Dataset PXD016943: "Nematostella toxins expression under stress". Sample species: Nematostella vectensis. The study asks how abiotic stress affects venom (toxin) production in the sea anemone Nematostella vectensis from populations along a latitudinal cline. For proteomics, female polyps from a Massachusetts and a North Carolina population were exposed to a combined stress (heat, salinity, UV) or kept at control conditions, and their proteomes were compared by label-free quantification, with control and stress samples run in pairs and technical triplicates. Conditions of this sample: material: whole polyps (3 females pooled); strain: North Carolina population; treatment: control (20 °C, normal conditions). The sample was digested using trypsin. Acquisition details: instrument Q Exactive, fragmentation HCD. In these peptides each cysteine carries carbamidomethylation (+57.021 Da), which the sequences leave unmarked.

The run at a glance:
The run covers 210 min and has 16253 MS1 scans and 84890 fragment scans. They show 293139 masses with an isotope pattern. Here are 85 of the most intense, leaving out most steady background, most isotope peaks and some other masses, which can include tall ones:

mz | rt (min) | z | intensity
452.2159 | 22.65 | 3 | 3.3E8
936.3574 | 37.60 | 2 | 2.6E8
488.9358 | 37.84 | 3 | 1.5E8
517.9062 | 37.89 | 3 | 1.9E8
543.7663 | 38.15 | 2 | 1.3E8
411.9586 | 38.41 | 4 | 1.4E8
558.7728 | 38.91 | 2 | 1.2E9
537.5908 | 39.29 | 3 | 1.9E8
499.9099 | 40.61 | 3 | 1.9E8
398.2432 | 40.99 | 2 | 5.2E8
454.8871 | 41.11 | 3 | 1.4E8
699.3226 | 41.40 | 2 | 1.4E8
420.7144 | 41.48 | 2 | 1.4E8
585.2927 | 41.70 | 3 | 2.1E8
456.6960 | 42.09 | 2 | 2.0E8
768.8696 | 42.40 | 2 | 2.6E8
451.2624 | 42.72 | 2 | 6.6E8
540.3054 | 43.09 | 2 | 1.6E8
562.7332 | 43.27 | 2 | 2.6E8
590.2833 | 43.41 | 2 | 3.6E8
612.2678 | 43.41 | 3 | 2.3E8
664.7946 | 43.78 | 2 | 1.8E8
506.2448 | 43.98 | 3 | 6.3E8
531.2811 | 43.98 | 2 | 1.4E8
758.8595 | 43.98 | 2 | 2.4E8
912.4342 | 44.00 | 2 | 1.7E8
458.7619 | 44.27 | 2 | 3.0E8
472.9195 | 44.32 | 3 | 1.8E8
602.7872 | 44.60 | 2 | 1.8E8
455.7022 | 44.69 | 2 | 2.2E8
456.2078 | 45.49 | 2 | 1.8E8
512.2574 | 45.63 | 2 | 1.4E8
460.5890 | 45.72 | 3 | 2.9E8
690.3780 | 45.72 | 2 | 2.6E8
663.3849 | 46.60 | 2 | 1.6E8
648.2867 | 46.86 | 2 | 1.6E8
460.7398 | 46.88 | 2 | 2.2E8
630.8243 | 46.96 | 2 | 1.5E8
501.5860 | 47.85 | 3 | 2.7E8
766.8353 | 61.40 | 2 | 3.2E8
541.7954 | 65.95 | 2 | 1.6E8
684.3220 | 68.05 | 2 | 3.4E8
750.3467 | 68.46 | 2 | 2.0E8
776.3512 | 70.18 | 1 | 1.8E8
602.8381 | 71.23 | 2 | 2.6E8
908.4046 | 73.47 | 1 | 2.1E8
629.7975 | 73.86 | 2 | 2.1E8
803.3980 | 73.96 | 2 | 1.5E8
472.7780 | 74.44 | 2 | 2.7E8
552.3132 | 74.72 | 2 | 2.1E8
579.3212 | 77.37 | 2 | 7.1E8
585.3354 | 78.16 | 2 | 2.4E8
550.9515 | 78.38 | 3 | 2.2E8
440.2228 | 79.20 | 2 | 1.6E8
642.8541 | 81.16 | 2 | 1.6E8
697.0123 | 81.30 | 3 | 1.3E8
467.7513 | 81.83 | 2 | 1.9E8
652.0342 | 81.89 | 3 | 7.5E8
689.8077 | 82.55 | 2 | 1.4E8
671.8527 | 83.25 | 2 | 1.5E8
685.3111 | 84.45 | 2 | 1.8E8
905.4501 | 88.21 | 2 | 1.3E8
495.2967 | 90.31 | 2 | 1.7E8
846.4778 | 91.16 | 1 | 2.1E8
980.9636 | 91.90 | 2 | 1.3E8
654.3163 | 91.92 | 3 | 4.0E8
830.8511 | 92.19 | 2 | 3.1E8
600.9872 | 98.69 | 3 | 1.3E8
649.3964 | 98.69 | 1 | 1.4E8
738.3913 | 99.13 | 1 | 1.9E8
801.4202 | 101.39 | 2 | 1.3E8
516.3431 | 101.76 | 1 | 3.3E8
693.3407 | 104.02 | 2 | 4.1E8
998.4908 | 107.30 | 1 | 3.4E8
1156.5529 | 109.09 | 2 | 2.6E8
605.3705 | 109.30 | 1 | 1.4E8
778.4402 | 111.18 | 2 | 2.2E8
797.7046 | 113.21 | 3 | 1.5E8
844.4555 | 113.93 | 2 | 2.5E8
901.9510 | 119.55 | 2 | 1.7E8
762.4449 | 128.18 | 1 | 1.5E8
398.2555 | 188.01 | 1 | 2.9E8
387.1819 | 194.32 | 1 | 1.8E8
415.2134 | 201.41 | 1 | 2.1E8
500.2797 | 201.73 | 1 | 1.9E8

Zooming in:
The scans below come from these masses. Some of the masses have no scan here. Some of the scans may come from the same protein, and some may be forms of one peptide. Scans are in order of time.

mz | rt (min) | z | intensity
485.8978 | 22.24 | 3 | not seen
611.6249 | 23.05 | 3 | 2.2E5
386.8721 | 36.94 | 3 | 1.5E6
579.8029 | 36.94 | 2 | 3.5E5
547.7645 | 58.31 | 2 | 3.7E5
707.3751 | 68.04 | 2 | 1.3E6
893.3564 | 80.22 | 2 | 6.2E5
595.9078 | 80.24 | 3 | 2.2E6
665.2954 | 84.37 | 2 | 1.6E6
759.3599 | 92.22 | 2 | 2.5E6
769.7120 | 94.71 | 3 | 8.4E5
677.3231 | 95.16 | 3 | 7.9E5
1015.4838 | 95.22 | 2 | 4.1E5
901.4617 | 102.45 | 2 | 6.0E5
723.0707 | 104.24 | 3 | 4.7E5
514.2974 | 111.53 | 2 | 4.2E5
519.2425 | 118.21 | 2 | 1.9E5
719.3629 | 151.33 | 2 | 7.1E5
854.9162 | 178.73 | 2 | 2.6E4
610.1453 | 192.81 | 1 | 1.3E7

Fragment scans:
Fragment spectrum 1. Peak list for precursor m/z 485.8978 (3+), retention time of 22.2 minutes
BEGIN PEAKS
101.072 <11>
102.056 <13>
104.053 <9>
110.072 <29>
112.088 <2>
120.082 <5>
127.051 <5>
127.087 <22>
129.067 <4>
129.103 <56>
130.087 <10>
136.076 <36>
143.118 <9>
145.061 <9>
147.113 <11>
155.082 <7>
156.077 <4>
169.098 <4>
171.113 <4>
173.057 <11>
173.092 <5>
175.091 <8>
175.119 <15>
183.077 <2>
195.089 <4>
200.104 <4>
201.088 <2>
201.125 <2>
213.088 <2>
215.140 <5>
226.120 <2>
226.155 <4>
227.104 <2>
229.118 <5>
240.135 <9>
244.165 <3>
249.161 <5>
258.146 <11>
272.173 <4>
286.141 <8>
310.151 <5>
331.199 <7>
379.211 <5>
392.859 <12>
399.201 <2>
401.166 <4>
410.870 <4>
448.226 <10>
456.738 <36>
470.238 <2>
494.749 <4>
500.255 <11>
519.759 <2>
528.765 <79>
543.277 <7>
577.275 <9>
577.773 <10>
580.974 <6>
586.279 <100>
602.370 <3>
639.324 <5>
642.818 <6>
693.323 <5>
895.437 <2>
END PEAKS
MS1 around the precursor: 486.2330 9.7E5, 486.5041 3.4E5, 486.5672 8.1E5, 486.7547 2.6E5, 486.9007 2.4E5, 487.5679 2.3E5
Likeliest peptide: QAAQQAMQEAHDK, probability 0.90
Protein: Uncharacterized protein (NEMVEDRAFT_v1g232720, A7S562)
Peak assignments: a(1) 101.072; imm(E) 102.056; imm(M) 104.053; imm(H) 110.072; y(1)-H2O 129.103; y(1)-NH3 130.087; y(1) 147.113; b(2)-NH3 183.077; b(2) 200.104; y(4)-NH3^2+ 227.104; b(4) 399.201; y(4) 470.238

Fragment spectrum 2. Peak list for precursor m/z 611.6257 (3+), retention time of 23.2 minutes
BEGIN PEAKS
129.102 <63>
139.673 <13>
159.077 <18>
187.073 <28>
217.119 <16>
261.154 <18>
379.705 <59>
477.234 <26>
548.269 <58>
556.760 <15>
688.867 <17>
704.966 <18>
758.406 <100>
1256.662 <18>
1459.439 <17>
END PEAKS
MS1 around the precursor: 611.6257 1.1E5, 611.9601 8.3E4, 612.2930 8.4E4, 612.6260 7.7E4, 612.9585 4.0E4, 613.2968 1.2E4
Likeliest peptide: GETDKAEESQPIASENK, probability 0.90
Protein: Uncharacterized protein (NEMVEDRAFT_v1g232720, A7S562)
Peak assignments: y(1)-H2O 129.102; a(2) 159.077; b(2) 187.073; y(2) 261.154; y(7)^2+ 379.705; y(4) 477.234; y(5) 548.269; y(7) 758.406

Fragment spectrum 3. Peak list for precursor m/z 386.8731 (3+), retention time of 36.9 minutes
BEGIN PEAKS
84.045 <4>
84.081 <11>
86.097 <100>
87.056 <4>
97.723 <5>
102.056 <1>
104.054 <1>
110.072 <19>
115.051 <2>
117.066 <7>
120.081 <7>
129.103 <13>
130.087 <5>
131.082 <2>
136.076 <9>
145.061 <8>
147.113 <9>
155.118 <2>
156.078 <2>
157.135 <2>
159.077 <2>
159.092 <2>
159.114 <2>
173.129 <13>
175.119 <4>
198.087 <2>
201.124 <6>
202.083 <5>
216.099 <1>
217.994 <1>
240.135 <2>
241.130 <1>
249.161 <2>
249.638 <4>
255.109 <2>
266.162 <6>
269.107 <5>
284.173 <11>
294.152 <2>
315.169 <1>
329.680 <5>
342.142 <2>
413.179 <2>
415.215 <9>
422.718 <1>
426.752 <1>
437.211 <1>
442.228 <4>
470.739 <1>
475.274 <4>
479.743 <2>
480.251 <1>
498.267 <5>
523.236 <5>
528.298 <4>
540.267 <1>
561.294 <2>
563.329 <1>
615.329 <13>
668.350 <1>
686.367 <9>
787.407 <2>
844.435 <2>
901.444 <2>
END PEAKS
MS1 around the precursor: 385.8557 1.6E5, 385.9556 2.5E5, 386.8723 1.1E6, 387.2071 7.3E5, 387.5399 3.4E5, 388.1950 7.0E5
Likeliest peptide: LSGGGTASIMHK, probability 0.99
Protein: JmjC domain-containing protein (NEMVEDRAFT_v1g172835, A7SPF6)
Peak assignments: imm(K-NH3) 84.081; imm(L/I) 86.097; internal-GG-CO 87.056; imm(M) 104.054; imm(H) 110.072; internal-GG 115.051; internal-SG-CO 117.066; y(1)-H2O 129.103; y(1)-NH3 130.087; internal-GT-CO 131.082; internal-SG 145.061; y(1) 147.113; internal-GT 159.077; a(2) 173.129; internal-GGT-H2O 198.087; b(2) 201.124; internal-SGG 202.083; internal-GGT 216.099; b(3)-H2O 240.135; y(2)-H2O 266.162; internal-MH 269.107; y(2) 284.173; b(4) 315.169; y(3) 415.215; y(8)^2+ 422.718; y(9)-H2O^2+ 442.228; y(10)-H2O^2+ 470.739; y(10)^2+ 479.743; y(4) 528.298; y(5) 615.329; y(6)-H2O 668.350; y(6) 686.367; y(7) 787.407; y(8) 844.435; y(9) 901.444

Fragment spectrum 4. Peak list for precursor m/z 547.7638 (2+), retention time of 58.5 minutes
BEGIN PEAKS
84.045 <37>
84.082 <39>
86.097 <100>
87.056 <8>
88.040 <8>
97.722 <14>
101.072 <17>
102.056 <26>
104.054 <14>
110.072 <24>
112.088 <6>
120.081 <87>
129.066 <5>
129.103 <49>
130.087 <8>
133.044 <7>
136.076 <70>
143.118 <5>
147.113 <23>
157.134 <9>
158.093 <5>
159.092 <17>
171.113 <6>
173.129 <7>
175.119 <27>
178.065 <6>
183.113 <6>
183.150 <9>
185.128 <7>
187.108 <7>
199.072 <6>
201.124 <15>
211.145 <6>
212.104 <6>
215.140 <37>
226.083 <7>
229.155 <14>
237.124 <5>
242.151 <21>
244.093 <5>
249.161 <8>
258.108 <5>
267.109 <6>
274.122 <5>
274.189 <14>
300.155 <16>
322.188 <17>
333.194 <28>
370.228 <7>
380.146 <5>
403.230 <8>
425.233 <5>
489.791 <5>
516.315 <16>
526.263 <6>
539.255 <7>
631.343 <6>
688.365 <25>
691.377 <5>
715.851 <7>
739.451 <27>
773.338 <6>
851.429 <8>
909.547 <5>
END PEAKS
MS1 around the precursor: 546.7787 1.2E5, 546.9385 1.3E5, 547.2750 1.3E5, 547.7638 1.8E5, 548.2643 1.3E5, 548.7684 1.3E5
Likeliest peptide: ENYGDLEVR, probability 0.99
Protein: JmjC domain-containing protein (NEMVEDRAFT_v1g172835, A7SPF6)
Peak assignments: imm(E-H2O) 84.045; imm(L/I) 86.097; imm(N) 87.056; imm(D) 88.040; a(1) 102.056; imm(R-NH3) 112.088; imm(Y) 136.076; y(1)-NH3 158.093; y(1) 175.119; b(2)-H2O 226.083; b(2) 244.093; y(2) 274.189; y(3) 403.230; y(4) 516.315; y(5) 631.343; y(6) 688.365; y(7) 851.429

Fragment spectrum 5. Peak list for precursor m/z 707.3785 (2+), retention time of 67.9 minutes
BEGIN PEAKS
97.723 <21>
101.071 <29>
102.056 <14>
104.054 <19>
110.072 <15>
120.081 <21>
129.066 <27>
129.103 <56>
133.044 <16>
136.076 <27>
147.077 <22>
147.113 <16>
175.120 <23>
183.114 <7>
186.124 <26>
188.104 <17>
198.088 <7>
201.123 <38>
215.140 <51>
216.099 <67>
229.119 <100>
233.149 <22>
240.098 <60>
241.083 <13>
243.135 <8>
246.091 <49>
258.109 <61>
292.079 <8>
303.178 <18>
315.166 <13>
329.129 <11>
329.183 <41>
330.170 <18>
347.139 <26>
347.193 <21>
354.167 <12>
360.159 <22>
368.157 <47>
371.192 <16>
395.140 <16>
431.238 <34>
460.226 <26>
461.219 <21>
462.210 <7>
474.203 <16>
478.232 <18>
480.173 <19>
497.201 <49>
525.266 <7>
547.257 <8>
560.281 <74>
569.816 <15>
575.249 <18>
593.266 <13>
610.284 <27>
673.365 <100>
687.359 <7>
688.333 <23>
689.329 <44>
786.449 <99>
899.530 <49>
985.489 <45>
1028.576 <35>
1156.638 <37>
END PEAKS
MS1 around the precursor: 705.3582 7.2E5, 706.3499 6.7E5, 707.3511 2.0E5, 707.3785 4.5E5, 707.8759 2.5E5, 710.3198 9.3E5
Likeliest peptide: EQQELLLEQQR, probability 0.99
Protein: Uncharacterized protein (NEMVEDRAFT_v1g232720, A7S562)
Peak assignments: imm(Q) 101.071; a(1) 102.056; y(1) 175.120; internal-EL-CO 215.140; b(2)-H2O 240.098; b(2)-NH3 241.083; internal-EL 243.135; b(2) 258.109; y(2) 303.178; b(3)-H2O 368.157; internal-QEL 371.192; y(3) 431.238; b(4)-H2O 497.201; y(4) 560.281; y(9)-H2O^2+ 569.816; b(5)-H2O 610.284; y(5) 673.365; y(6) 786.449; y(7) 899.530; y(8) 1028.576; y(9) 1156.638

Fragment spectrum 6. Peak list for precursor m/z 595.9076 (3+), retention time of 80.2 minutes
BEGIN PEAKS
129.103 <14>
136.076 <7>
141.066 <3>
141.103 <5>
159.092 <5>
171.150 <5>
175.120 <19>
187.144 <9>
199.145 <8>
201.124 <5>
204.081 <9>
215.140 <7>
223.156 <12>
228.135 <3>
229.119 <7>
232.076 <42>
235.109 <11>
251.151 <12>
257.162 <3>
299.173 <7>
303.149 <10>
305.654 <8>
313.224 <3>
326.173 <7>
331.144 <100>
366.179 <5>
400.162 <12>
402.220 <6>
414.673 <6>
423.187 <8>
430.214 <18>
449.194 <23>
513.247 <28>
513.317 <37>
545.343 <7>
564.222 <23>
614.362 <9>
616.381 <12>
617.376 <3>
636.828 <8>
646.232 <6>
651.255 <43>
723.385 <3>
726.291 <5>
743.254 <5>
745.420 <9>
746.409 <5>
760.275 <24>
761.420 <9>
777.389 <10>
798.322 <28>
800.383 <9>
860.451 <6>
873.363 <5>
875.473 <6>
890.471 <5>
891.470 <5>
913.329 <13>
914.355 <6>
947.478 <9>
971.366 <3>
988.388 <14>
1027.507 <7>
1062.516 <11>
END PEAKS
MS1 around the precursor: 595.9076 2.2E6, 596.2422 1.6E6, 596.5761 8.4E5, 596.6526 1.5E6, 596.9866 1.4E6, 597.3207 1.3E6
Likeliest peptide: FDHMDNLDFSDCNR, probability 0.99
Protein: JmjC domain-containing protein (NEMVEDRAFT_v1g172835, A7SPF6)
Peak assignments: y(1) 175.120; a(2) 235.109; b(3) 400.162; y(3) 449.194; y(4) 564.222; b(5) 646.232; y(5) 651.255; b(6)-NH3 743.254; b(6) 760.275; y(6) 798.322; b(7) 873.363; b(8)-NH3 971.366; b(8) 988.388
Probably co-isolated: KAIEDENLNFTPGIAR [z=3] - b(3) 313.224; y(5) 513.317; y(6) 614.362; b(7) 800.383; y(8) 875.473; b(9) 1027.507

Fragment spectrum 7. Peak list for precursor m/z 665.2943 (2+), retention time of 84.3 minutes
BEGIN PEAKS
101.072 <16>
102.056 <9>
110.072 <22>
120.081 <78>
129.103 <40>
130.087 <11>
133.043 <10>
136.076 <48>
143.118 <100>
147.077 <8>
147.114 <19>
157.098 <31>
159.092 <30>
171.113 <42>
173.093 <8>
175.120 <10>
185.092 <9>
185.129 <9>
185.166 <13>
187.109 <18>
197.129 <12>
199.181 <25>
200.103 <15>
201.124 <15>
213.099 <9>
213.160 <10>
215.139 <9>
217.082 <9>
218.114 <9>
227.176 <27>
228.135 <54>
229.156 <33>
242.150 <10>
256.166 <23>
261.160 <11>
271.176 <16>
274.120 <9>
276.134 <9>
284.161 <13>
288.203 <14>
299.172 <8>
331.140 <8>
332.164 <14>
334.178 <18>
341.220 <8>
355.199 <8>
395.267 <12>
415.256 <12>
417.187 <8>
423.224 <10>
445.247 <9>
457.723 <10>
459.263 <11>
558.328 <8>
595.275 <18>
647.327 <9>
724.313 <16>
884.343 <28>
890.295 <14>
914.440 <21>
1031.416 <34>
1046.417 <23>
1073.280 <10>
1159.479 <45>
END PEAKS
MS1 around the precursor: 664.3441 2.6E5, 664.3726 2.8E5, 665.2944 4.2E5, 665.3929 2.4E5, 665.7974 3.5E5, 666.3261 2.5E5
Likeliest peptide: GIGAFCEGDFEK, probability 0.99
Protein: Uncharacterized protein (NEMVEDRAFT_v1g232720, A7S562)
Peak assignments: imm(E) 102.056; imm(F) 120.081; y(1)-H2O 129.103; y(1)-NH3 130.087; imm(C(cam)) 133.043; a(2) 143.118; y(1) 147.114; b(2) 171.113; b(3) 228.135; internal-IGA 242.150; a(4) 271.176; internal-GAF 276.134; b(4) 299.172; y(3) 423.224; y(5) 595.275; y(6) 724.313; y(7) 884.343; y(8) 1031.416; y(10) 1159.479

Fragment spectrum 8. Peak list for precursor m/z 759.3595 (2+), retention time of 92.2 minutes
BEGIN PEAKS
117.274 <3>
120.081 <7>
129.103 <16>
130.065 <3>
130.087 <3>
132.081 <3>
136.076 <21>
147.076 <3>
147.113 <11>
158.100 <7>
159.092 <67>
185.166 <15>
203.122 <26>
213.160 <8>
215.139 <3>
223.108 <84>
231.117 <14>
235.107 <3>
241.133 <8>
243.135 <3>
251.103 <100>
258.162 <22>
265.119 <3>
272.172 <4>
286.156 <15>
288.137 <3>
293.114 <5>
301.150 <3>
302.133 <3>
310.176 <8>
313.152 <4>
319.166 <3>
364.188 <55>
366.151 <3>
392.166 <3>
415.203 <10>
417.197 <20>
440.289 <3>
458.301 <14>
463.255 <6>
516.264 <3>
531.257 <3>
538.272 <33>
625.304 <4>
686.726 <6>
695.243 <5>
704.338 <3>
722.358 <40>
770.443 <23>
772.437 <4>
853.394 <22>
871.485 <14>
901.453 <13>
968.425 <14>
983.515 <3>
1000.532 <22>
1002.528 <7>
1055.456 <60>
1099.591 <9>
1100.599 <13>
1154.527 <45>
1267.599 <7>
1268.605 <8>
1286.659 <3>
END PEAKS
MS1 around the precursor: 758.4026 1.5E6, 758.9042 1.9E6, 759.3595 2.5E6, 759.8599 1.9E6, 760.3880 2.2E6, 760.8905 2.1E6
Likeliest peptide: SYIVSDMPSPMYK, probability 0.99
Protein: JmjC domain-containing protein (NEMVEDRAFT_v1g172835, A7SPF6)
Peak assignments: y(1)-H2O 129.103; y(1)-NH3 130.087; imm(Y) 136.076; y(1) 147.113; internal-IV-CO 185.166; internal-IV 213.160; a(2) 223.108; b(2) 251.103; internal-VSD 302.133; y(2) 310.176; b(3) 364.188; internal-PMY 392.166; b(4) 463.255; y(4) 538.272; y(5) 625.304; y(6) 722.358; y(7) 853.394; y(8) 968.425; y(9) 1055.456; y(10) 1154.527; y(11) 1267.599; y(11) 13C 1268.605

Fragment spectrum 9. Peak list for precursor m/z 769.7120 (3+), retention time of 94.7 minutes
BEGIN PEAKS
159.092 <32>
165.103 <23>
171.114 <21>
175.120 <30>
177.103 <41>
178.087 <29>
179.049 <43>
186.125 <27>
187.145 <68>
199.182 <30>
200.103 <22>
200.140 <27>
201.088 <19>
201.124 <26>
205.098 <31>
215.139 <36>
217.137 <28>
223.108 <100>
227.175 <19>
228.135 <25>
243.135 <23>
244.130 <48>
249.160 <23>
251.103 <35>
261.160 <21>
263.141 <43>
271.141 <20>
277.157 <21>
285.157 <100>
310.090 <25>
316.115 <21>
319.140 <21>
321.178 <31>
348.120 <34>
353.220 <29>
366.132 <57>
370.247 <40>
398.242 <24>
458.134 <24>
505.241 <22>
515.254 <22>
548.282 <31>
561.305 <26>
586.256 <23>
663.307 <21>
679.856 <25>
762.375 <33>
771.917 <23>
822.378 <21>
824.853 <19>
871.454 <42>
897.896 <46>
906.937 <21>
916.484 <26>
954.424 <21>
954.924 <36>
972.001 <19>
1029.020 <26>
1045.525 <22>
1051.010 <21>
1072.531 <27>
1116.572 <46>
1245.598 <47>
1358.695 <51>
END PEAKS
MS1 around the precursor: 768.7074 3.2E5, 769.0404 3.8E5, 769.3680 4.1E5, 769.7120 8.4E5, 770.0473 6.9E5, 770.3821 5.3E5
Likeliest peptide: YSDAEAQAILEAENLQEEKR, probability 0.99
Protein: Uncharacterized protein (NEMVEDRAFT_v1g232720, A7S562)
Peak assignments: y(1) 175.120; a(2) 223.108; b(2) 251.103; internal-AQA 271.141; internal-DAE 316.115; b(3)-H2O 348.120; b(3) 366.132; y(4) 561.305; y(11)^2+ 679.856; y(13)^2+ 771.917; y(15)^2+ 871.454; y(7) 916.484; y(18)^2+ 1029.020; y(8) 1045.525; y(19)^2+ 1072.531; y(9) 1116.572; y(10) 1245.598; y(11) 1358.695

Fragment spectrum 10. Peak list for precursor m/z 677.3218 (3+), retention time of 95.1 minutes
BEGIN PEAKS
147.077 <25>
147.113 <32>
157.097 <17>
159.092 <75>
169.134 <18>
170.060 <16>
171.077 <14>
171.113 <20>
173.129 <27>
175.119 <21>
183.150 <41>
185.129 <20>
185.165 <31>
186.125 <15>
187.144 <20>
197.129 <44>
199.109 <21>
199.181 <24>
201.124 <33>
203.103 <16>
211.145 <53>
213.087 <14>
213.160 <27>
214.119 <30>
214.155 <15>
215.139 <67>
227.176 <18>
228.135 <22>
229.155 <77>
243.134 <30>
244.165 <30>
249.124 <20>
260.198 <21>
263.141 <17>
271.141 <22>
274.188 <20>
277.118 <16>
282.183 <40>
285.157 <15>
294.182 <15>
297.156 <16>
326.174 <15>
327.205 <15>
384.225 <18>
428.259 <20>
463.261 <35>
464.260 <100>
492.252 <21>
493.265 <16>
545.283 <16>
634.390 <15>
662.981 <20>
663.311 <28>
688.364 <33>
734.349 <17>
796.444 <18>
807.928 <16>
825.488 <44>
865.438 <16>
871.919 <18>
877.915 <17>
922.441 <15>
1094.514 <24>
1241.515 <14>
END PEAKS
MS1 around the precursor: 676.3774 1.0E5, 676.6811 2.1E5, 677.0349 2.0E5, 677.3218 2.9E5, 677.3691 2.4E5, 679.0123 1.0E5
Relative to scan 4, this peptide measures about 935.43 Da heavier. The peaks in common include scan 4's y(1), y(2) and y(6).
Likeliest peptide: WTDEYLKENYGDLEVR, probability 0.90
Protein: JmjC domain-containing protein (NEMVEDRAFT_v1g172835, A7SPF6)
Peak assignments: imm(W) 159.092; y(1) 175.119; y(2) 274.188; y(6) 688.364; y(14)^2+ 871.919; y(15)^2+ 922.441; y(9) 1094.514

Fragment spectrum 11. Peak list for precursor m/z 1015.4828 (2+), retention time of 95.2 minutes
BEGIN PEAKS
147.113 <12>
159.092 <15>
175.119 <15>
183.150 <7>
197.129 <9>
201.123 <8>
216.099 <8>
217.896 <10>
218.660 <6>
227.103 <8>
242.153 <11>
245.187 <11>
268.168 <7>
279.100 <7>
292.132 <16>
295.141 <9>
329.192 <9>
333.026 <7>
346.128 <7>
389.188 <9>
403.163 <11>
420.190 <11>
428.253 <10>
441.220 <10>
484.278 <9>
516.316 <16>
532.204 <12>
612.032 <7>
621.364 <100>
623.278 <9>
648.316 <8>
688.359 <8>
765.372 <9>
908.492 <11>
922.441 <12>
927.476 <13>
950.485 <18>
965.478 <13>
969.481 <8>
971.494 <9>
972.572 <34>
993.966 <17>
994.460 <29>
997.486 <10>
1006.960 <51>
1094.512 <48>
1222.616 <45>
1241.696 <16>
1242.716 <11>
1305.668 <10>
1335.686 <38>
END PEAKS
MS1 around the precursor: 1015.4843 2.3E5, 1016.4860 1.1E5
Same neutral mass as scan 10, at another charge and at about the same time. Shared peaks include that scan's y(1), y(6), y(9) and y(15)^2+.
Likeliest peptide: WTDEYLKENYGDLEVR, probability 0.99
Protein: JmjC domain-containing protein (NEMVEDRAFT_v1g172835, A7SPF6)
Peak assignments: imm(W) 159.092; y(1) 175.119; internal-TDE 346.128; b(3) 403.163; y(4) 516.316; b(4) 532.204; y(6) 688.359; y(15)^2+ 922.441; y(8) 965.478; prec-NH3^2+ 1006.960; y(9) 1094.512; y(10) 1222.616; y(11) 1335.686

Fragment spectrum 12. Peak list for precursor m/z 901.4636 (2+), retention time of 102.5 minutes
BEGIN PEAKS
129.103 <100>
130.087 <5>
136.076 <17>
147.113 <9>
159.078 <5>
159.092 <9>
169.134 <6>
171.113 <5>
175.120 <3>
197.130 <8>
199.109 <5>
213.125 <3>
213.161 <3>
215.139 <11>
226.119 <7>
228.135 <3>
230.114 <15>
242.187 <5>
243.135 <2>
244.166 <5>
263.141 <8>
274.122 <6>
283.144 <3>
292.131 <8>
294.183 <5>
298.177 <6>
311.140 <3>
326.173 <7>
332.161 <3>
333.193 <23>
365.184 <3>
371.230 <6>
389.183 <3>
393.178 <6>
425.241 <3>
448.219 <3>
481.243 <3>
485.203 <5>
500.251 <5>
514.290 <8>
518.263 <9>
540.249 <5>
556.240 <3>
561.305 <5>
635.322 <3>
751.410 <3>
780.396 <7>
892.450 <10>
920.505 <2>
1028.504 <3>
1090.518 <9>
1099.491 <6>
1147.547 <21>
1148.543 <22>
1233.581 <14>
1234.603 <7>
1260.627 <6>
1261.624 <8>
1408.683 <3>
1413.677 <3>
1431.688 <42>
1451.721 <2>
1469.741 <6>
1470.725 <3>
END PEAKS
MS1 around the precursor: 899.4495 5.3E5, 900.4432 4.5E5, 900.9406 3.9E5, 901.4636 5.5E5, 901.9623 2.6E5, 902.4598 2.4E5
Likeliest peptide: ELKPTPLSEMDIDWK, probability 0.99
Protein: JmjC domain-containing protein (NEMVEDRAFT_v1g172835, A7SPF6)
Peak assignments: y(1)-H2O 129.103; y(1)-NH3 130.087; y(1) 147.113; imm(W) 159.092; a(2) 215.139; b(2) 243.135; internal-PLS 298.177; y(2) 333.193; b(3) 371.230; b(8)-NH3^2+ 425.241; y(3) 448.219; y(4) 561.305; y(13)^2+ 780.396; prec-H2O^2+ 892.450; y(10) 1233.581; y(12)-H2O 1413.677; y(12) 1431.688; b(13)-H2O 1451.721

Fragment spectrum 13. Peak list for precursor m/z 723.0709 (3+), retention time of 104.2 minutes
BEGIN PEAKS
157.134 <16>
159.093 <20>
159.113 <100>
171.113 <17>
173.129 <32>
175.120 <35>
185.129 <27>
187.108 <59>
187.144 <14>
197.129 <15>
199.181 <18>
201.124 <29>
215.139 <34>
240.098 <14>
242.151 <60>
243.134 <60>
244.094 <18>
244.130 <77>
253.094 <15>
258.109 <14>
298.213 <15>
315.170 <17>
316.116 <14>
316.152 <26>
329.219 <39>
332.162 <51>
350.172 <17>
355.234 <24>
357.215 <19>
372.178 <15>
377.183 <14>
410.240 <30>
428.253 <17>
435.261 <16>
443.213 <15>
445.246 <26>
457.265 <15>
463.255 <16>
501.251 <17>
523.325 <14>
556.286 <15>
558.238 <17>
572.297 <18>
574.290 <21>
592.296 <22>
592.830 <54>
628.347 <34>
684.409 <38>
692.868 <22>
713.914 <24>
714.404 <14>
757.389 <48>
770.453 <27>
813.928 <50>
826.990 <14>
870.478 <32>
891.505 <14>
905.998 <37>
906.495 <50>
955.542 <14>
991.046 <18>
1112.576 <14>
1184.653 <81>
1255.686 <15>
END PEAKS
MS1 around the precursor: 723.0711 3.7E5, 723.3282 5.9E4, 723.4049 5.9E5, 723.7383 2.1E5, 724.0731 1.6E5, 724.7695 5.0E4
Likeliest peptide: EQQELLLEQQRELELLR, probability 0.80
Protein: Uncharacterized protein (NEMVEDRAFT_v1g232720, A7S562), if the peptide is right
Peak assignments: y(1) 175.120; b(2)-H2O 240.098; b(2) 258.109; y(9)^2+ 592.830; y(11)^2+ 713.914; y(12)^2+ 770.453; y(13)^2+ 826.990; y(14)^2+ 891.505; y(15)^2+ 955.542; y(9) 1184.653

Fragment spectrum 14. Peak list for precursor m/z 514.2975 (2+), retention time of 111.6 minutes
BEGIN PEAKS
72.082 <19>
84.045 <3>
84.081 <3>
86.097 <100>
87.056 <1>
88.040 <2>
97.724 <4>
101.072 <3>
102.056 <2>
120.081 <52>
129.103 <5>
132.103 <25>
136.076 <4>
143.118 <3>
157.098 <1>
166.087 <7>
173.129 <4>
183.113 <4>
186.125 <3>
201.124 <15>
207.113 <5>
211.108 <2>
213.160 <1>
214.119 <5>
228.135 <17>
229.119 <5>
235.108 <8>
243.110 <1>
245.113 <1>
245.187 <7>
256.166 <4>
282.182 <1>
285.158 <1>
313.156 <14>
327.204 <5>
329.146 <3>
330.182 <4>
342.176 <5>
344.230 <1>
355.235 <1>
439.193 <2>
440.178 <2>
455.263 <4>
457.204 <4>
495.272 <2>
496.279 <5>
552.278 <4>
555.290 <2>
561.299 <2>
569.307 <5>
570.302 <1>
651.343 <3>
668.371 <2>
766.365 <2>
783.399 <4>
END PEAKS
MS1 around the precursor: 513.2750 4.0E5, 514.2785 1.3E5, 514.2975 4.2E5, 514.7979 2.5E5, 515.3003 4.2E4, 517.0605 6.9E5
Likeliest peptide: INVQNVDLL, probability 0.99
Protein: JmjC domain-containing protein (NEMVEDRAFT_v1g172835, A7SPF6)
Peak assignments: imm(V) 72.082; imm(Q-NH3) 84.045; imm(L/I) 86.097; imm(N) 87.056; imm(D) 88.040; imm(Q) 101.072; y(1) 132.103; internal-NV-CO 186.125; internal-DL-CO 201.124; b(2)-NH3 211.108; internal-NV 214.119; b(2) 228.135; internal-DL 229.119; internal-QN 243.110; y(2) 245.187; b(3) 327.204; internal-NVD 329.146; internal-NVQ 342.176; b(4) 455.263; internal-QNVD 457.204; b(5)-NH3 552.278; b(5) 569.307; b(6)-NH3 651.343; b(6) 668.371; b(7) 783.399

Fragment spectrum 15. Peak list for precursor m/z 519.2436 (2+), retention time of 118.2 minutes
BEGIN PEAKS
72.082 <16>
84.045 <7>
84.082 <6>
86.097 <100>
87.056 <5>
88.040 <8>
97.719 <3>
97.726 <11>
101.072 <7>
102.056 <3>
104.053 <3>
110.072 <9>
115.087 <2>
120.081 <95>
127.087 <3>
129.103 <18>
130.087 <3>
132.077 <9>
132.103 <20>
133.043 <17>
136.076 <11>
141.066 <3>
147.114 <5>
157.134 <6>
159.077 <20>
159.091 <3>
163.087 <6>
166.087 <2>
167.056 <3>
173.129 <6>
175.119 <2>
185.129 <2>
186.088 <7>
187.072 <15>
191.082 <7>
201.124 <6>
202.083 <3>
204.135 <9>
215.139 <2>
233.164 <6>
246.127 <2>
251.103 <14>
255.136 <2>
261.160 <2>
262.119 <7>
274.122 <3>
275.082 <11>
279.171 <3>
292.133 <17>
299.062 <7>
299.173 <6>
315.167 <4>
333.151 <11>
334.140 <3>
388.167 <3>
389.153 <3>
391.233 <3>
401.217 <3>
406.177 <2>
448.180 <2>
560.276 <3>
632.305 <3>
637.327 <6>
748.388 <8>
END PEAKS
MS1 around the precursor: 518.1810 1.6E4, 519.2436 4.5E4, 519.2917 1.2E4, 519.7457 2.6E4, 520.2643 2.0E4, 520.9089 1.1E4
Likeliest peptide: DAFNAINCL, probability 0.75
Protein: JmjC domain-containing protein (NEMVEDRAFT_v1g172835, A7SPF6), if the peptide is right
Peak assignments: imm(L/I) 86.097; imm(N) 87.056; a(1) 88.040; imm(F) 120.081; y(1) 132.103; imm(C(cam)) 133.043; internal-AI-CO 157.134; a(2) 159.077; internal-AI 185.129; internal-NA 186.088; b(2) 187.072; internal-FN 262.119; y(2)-H2O 274.122; internal-NC 275.082; y(2) 292.133; internal-NAI 299.173; b(3) 334.140; y(3)-H2O 388.167; y(3)-NH3 389.153; y(3) 406.177; b(4) 448.180; b(6) 632.305

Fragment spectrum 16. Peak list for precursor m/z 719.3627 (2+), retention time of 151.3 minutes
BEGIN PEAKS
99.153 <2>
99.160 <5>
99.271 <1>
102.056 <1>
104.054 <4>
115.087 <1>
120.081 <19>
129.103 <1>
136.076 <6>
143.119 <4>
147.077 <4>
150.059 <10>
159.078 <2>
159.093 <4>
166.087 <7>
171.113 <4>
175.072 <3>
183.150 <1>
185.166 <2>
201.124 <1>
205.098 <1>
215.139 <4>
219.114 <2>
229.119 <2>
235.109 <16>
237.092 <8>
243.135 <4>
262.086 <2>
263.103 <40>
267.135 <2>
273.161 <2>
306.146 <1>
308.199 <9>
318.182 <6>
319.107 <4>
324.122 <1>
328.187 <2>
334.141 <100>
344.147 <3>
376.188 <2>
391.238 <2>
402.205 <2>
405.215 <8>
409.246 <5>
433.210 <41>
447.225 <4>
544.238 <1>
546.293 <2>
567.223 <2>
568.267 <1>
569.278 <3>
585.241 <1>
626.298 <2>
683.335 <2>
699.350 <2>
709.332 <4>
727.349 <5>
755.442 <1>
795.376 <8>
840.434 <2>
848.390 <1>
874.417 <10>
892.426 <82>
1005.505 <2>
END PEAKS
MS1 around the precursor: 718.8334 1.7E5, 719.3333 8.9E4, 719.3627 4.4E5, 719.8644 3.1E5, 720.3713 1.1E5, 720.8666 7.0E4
Likeliest peptide: DFAVIPPLTCGTF, probability 0.99
Protein: JmjC domain-containing protein (NEMVEDRAFT_v1g172835, A7SPF6)
Peak assignments: imm(F) 120.081; internal-AV-CO 143.119; internal-GT 159.078; y(1) 166.087; internal-AV 171.113; internal-LT 215.139; internal-FA 219.114; a(2) 235.109; internal-TC 262.086; b(2) 263.103; y(2) 267.135; a(3) 306.146; internal-IPP 308.199; internal-FAV 318.182; internal-TCG 319.107; b(3) 334.141; a(4) 405.215; internal-PPLT 409.246; b(4) 433.210; b(5) 546.293; y(5)-H2O 567.223; internal-PPLTC 569.278; y(5) 585.241; internal-PPLTCG 626.298; y(7) 795.376; y(8)-H2O 874.417; y(8) 892.426; y(9) 1005.505

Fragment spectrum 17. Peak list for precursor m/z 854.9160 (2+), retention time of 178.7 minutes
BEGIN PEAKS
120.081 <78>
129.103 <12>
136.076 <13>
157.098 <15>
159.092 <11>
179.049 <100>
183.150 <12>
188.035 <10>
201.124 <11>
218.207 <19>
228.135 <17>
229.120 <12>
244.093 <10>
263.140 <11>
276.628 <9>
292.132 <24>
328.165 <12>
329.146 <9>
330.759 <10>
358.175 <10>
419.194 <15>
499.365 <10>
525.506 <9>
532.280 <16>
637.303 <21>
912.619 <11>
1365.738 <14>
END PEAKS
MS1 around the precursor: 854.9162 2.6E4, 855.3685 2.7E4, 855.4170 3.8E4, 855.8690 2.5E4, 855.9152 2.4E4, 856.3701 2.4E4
Likeliest peptide: unidentified

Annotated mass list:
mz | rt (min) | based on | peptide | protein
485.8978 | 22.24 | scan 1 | QAAQQAMQEAHDK | Uncharacterized protein (A7S562)
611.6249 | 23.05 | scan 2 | GETDKAEESQPIASENK | Uncharacterized protein (A7S562)
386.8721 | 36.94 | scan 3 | LSGGGTASIMHK | JmjC domain-containing protein (A7SPF6)
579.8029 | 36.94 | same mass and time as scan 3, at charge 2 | LSGGGTASIMHK | JmjC domain-containing protein (A7SPF6)
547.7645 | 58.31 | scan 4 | ENYGDLEVR | JmjC domain-containing protein (A7SPF6)
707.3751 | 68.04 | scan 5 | EQQELLLEQQR | Uncharacterized protein (A7S562)
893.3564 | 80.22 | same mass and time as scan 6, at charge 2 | FDHMDNLDFSDCNR | JmjC domain-containing protein (A7SPF6)
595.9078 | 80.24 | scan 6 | FDHMDNLDFSDCNR | JmjC domain-containing protein (A7SPF6)
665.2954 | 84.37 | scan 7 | GIGAFCEGDFEK | Uncharacterized protein (A7S562)
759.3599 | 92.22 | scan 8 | SYIVSDMPSPMYK | JmjC domain-containing protein (A7SPF6)
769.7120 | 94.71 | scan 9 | YSDAEAQAILEAENLQEEKR | Uncharacterized protein (A7S562)
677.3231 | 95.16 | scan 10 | WTDEYLKENYGDLEVR | JmjC domain-containing protein (A7SPF6)
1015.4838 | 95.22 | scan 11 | WTDEYLKENYGDLEVR | JmjC domain-containing protein (A7SPF6)
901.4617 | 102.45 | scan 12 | ELKPTPLSEMDIDWK | JmjC domain-containing protein (A7SPF6)
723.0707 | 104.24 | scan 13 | EQQELLLEQQRELELLR (uncertain) | Uncharacterized protein (A7S562), if the peptide is right
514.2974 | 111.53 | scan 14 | INVQNVDLL | JmjC domain-containing protein (A7SPF6)
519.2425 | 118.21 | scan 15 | DAFNAINCL (uncertain) | JmjC domain-containing protein (A7SPF6), if the peptide is right
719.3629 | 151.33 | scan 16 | DFAVIPPLTCGTF | JmjC domain-containing protein (A7SPF6)
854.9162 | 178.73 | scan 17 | unlabelled | -
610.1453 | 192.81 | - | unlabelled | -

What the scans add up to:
- Scans 1, 2, 5, 7 and 9: 5 peptides of Uncharacterized protein (NEMVEDRAFT_v1g232720, A7S562). These scans cover residues 23-33, 42-61, 155-167, 211-222 and 365-381 of its 423 residues. Scan 13 may belong here too.
- Scans 3, 4, 6, 8, 10, 11, 12, 14 and 16: 8 peptides of JmjC domain-containing protein (NEMVEDRAFT_v1g172835, A7SPF6). These scans cover residues 80-95, 132-157, 168-179, 222-230 and 278-306 of its 324 residues. Scan 15 may belong here too.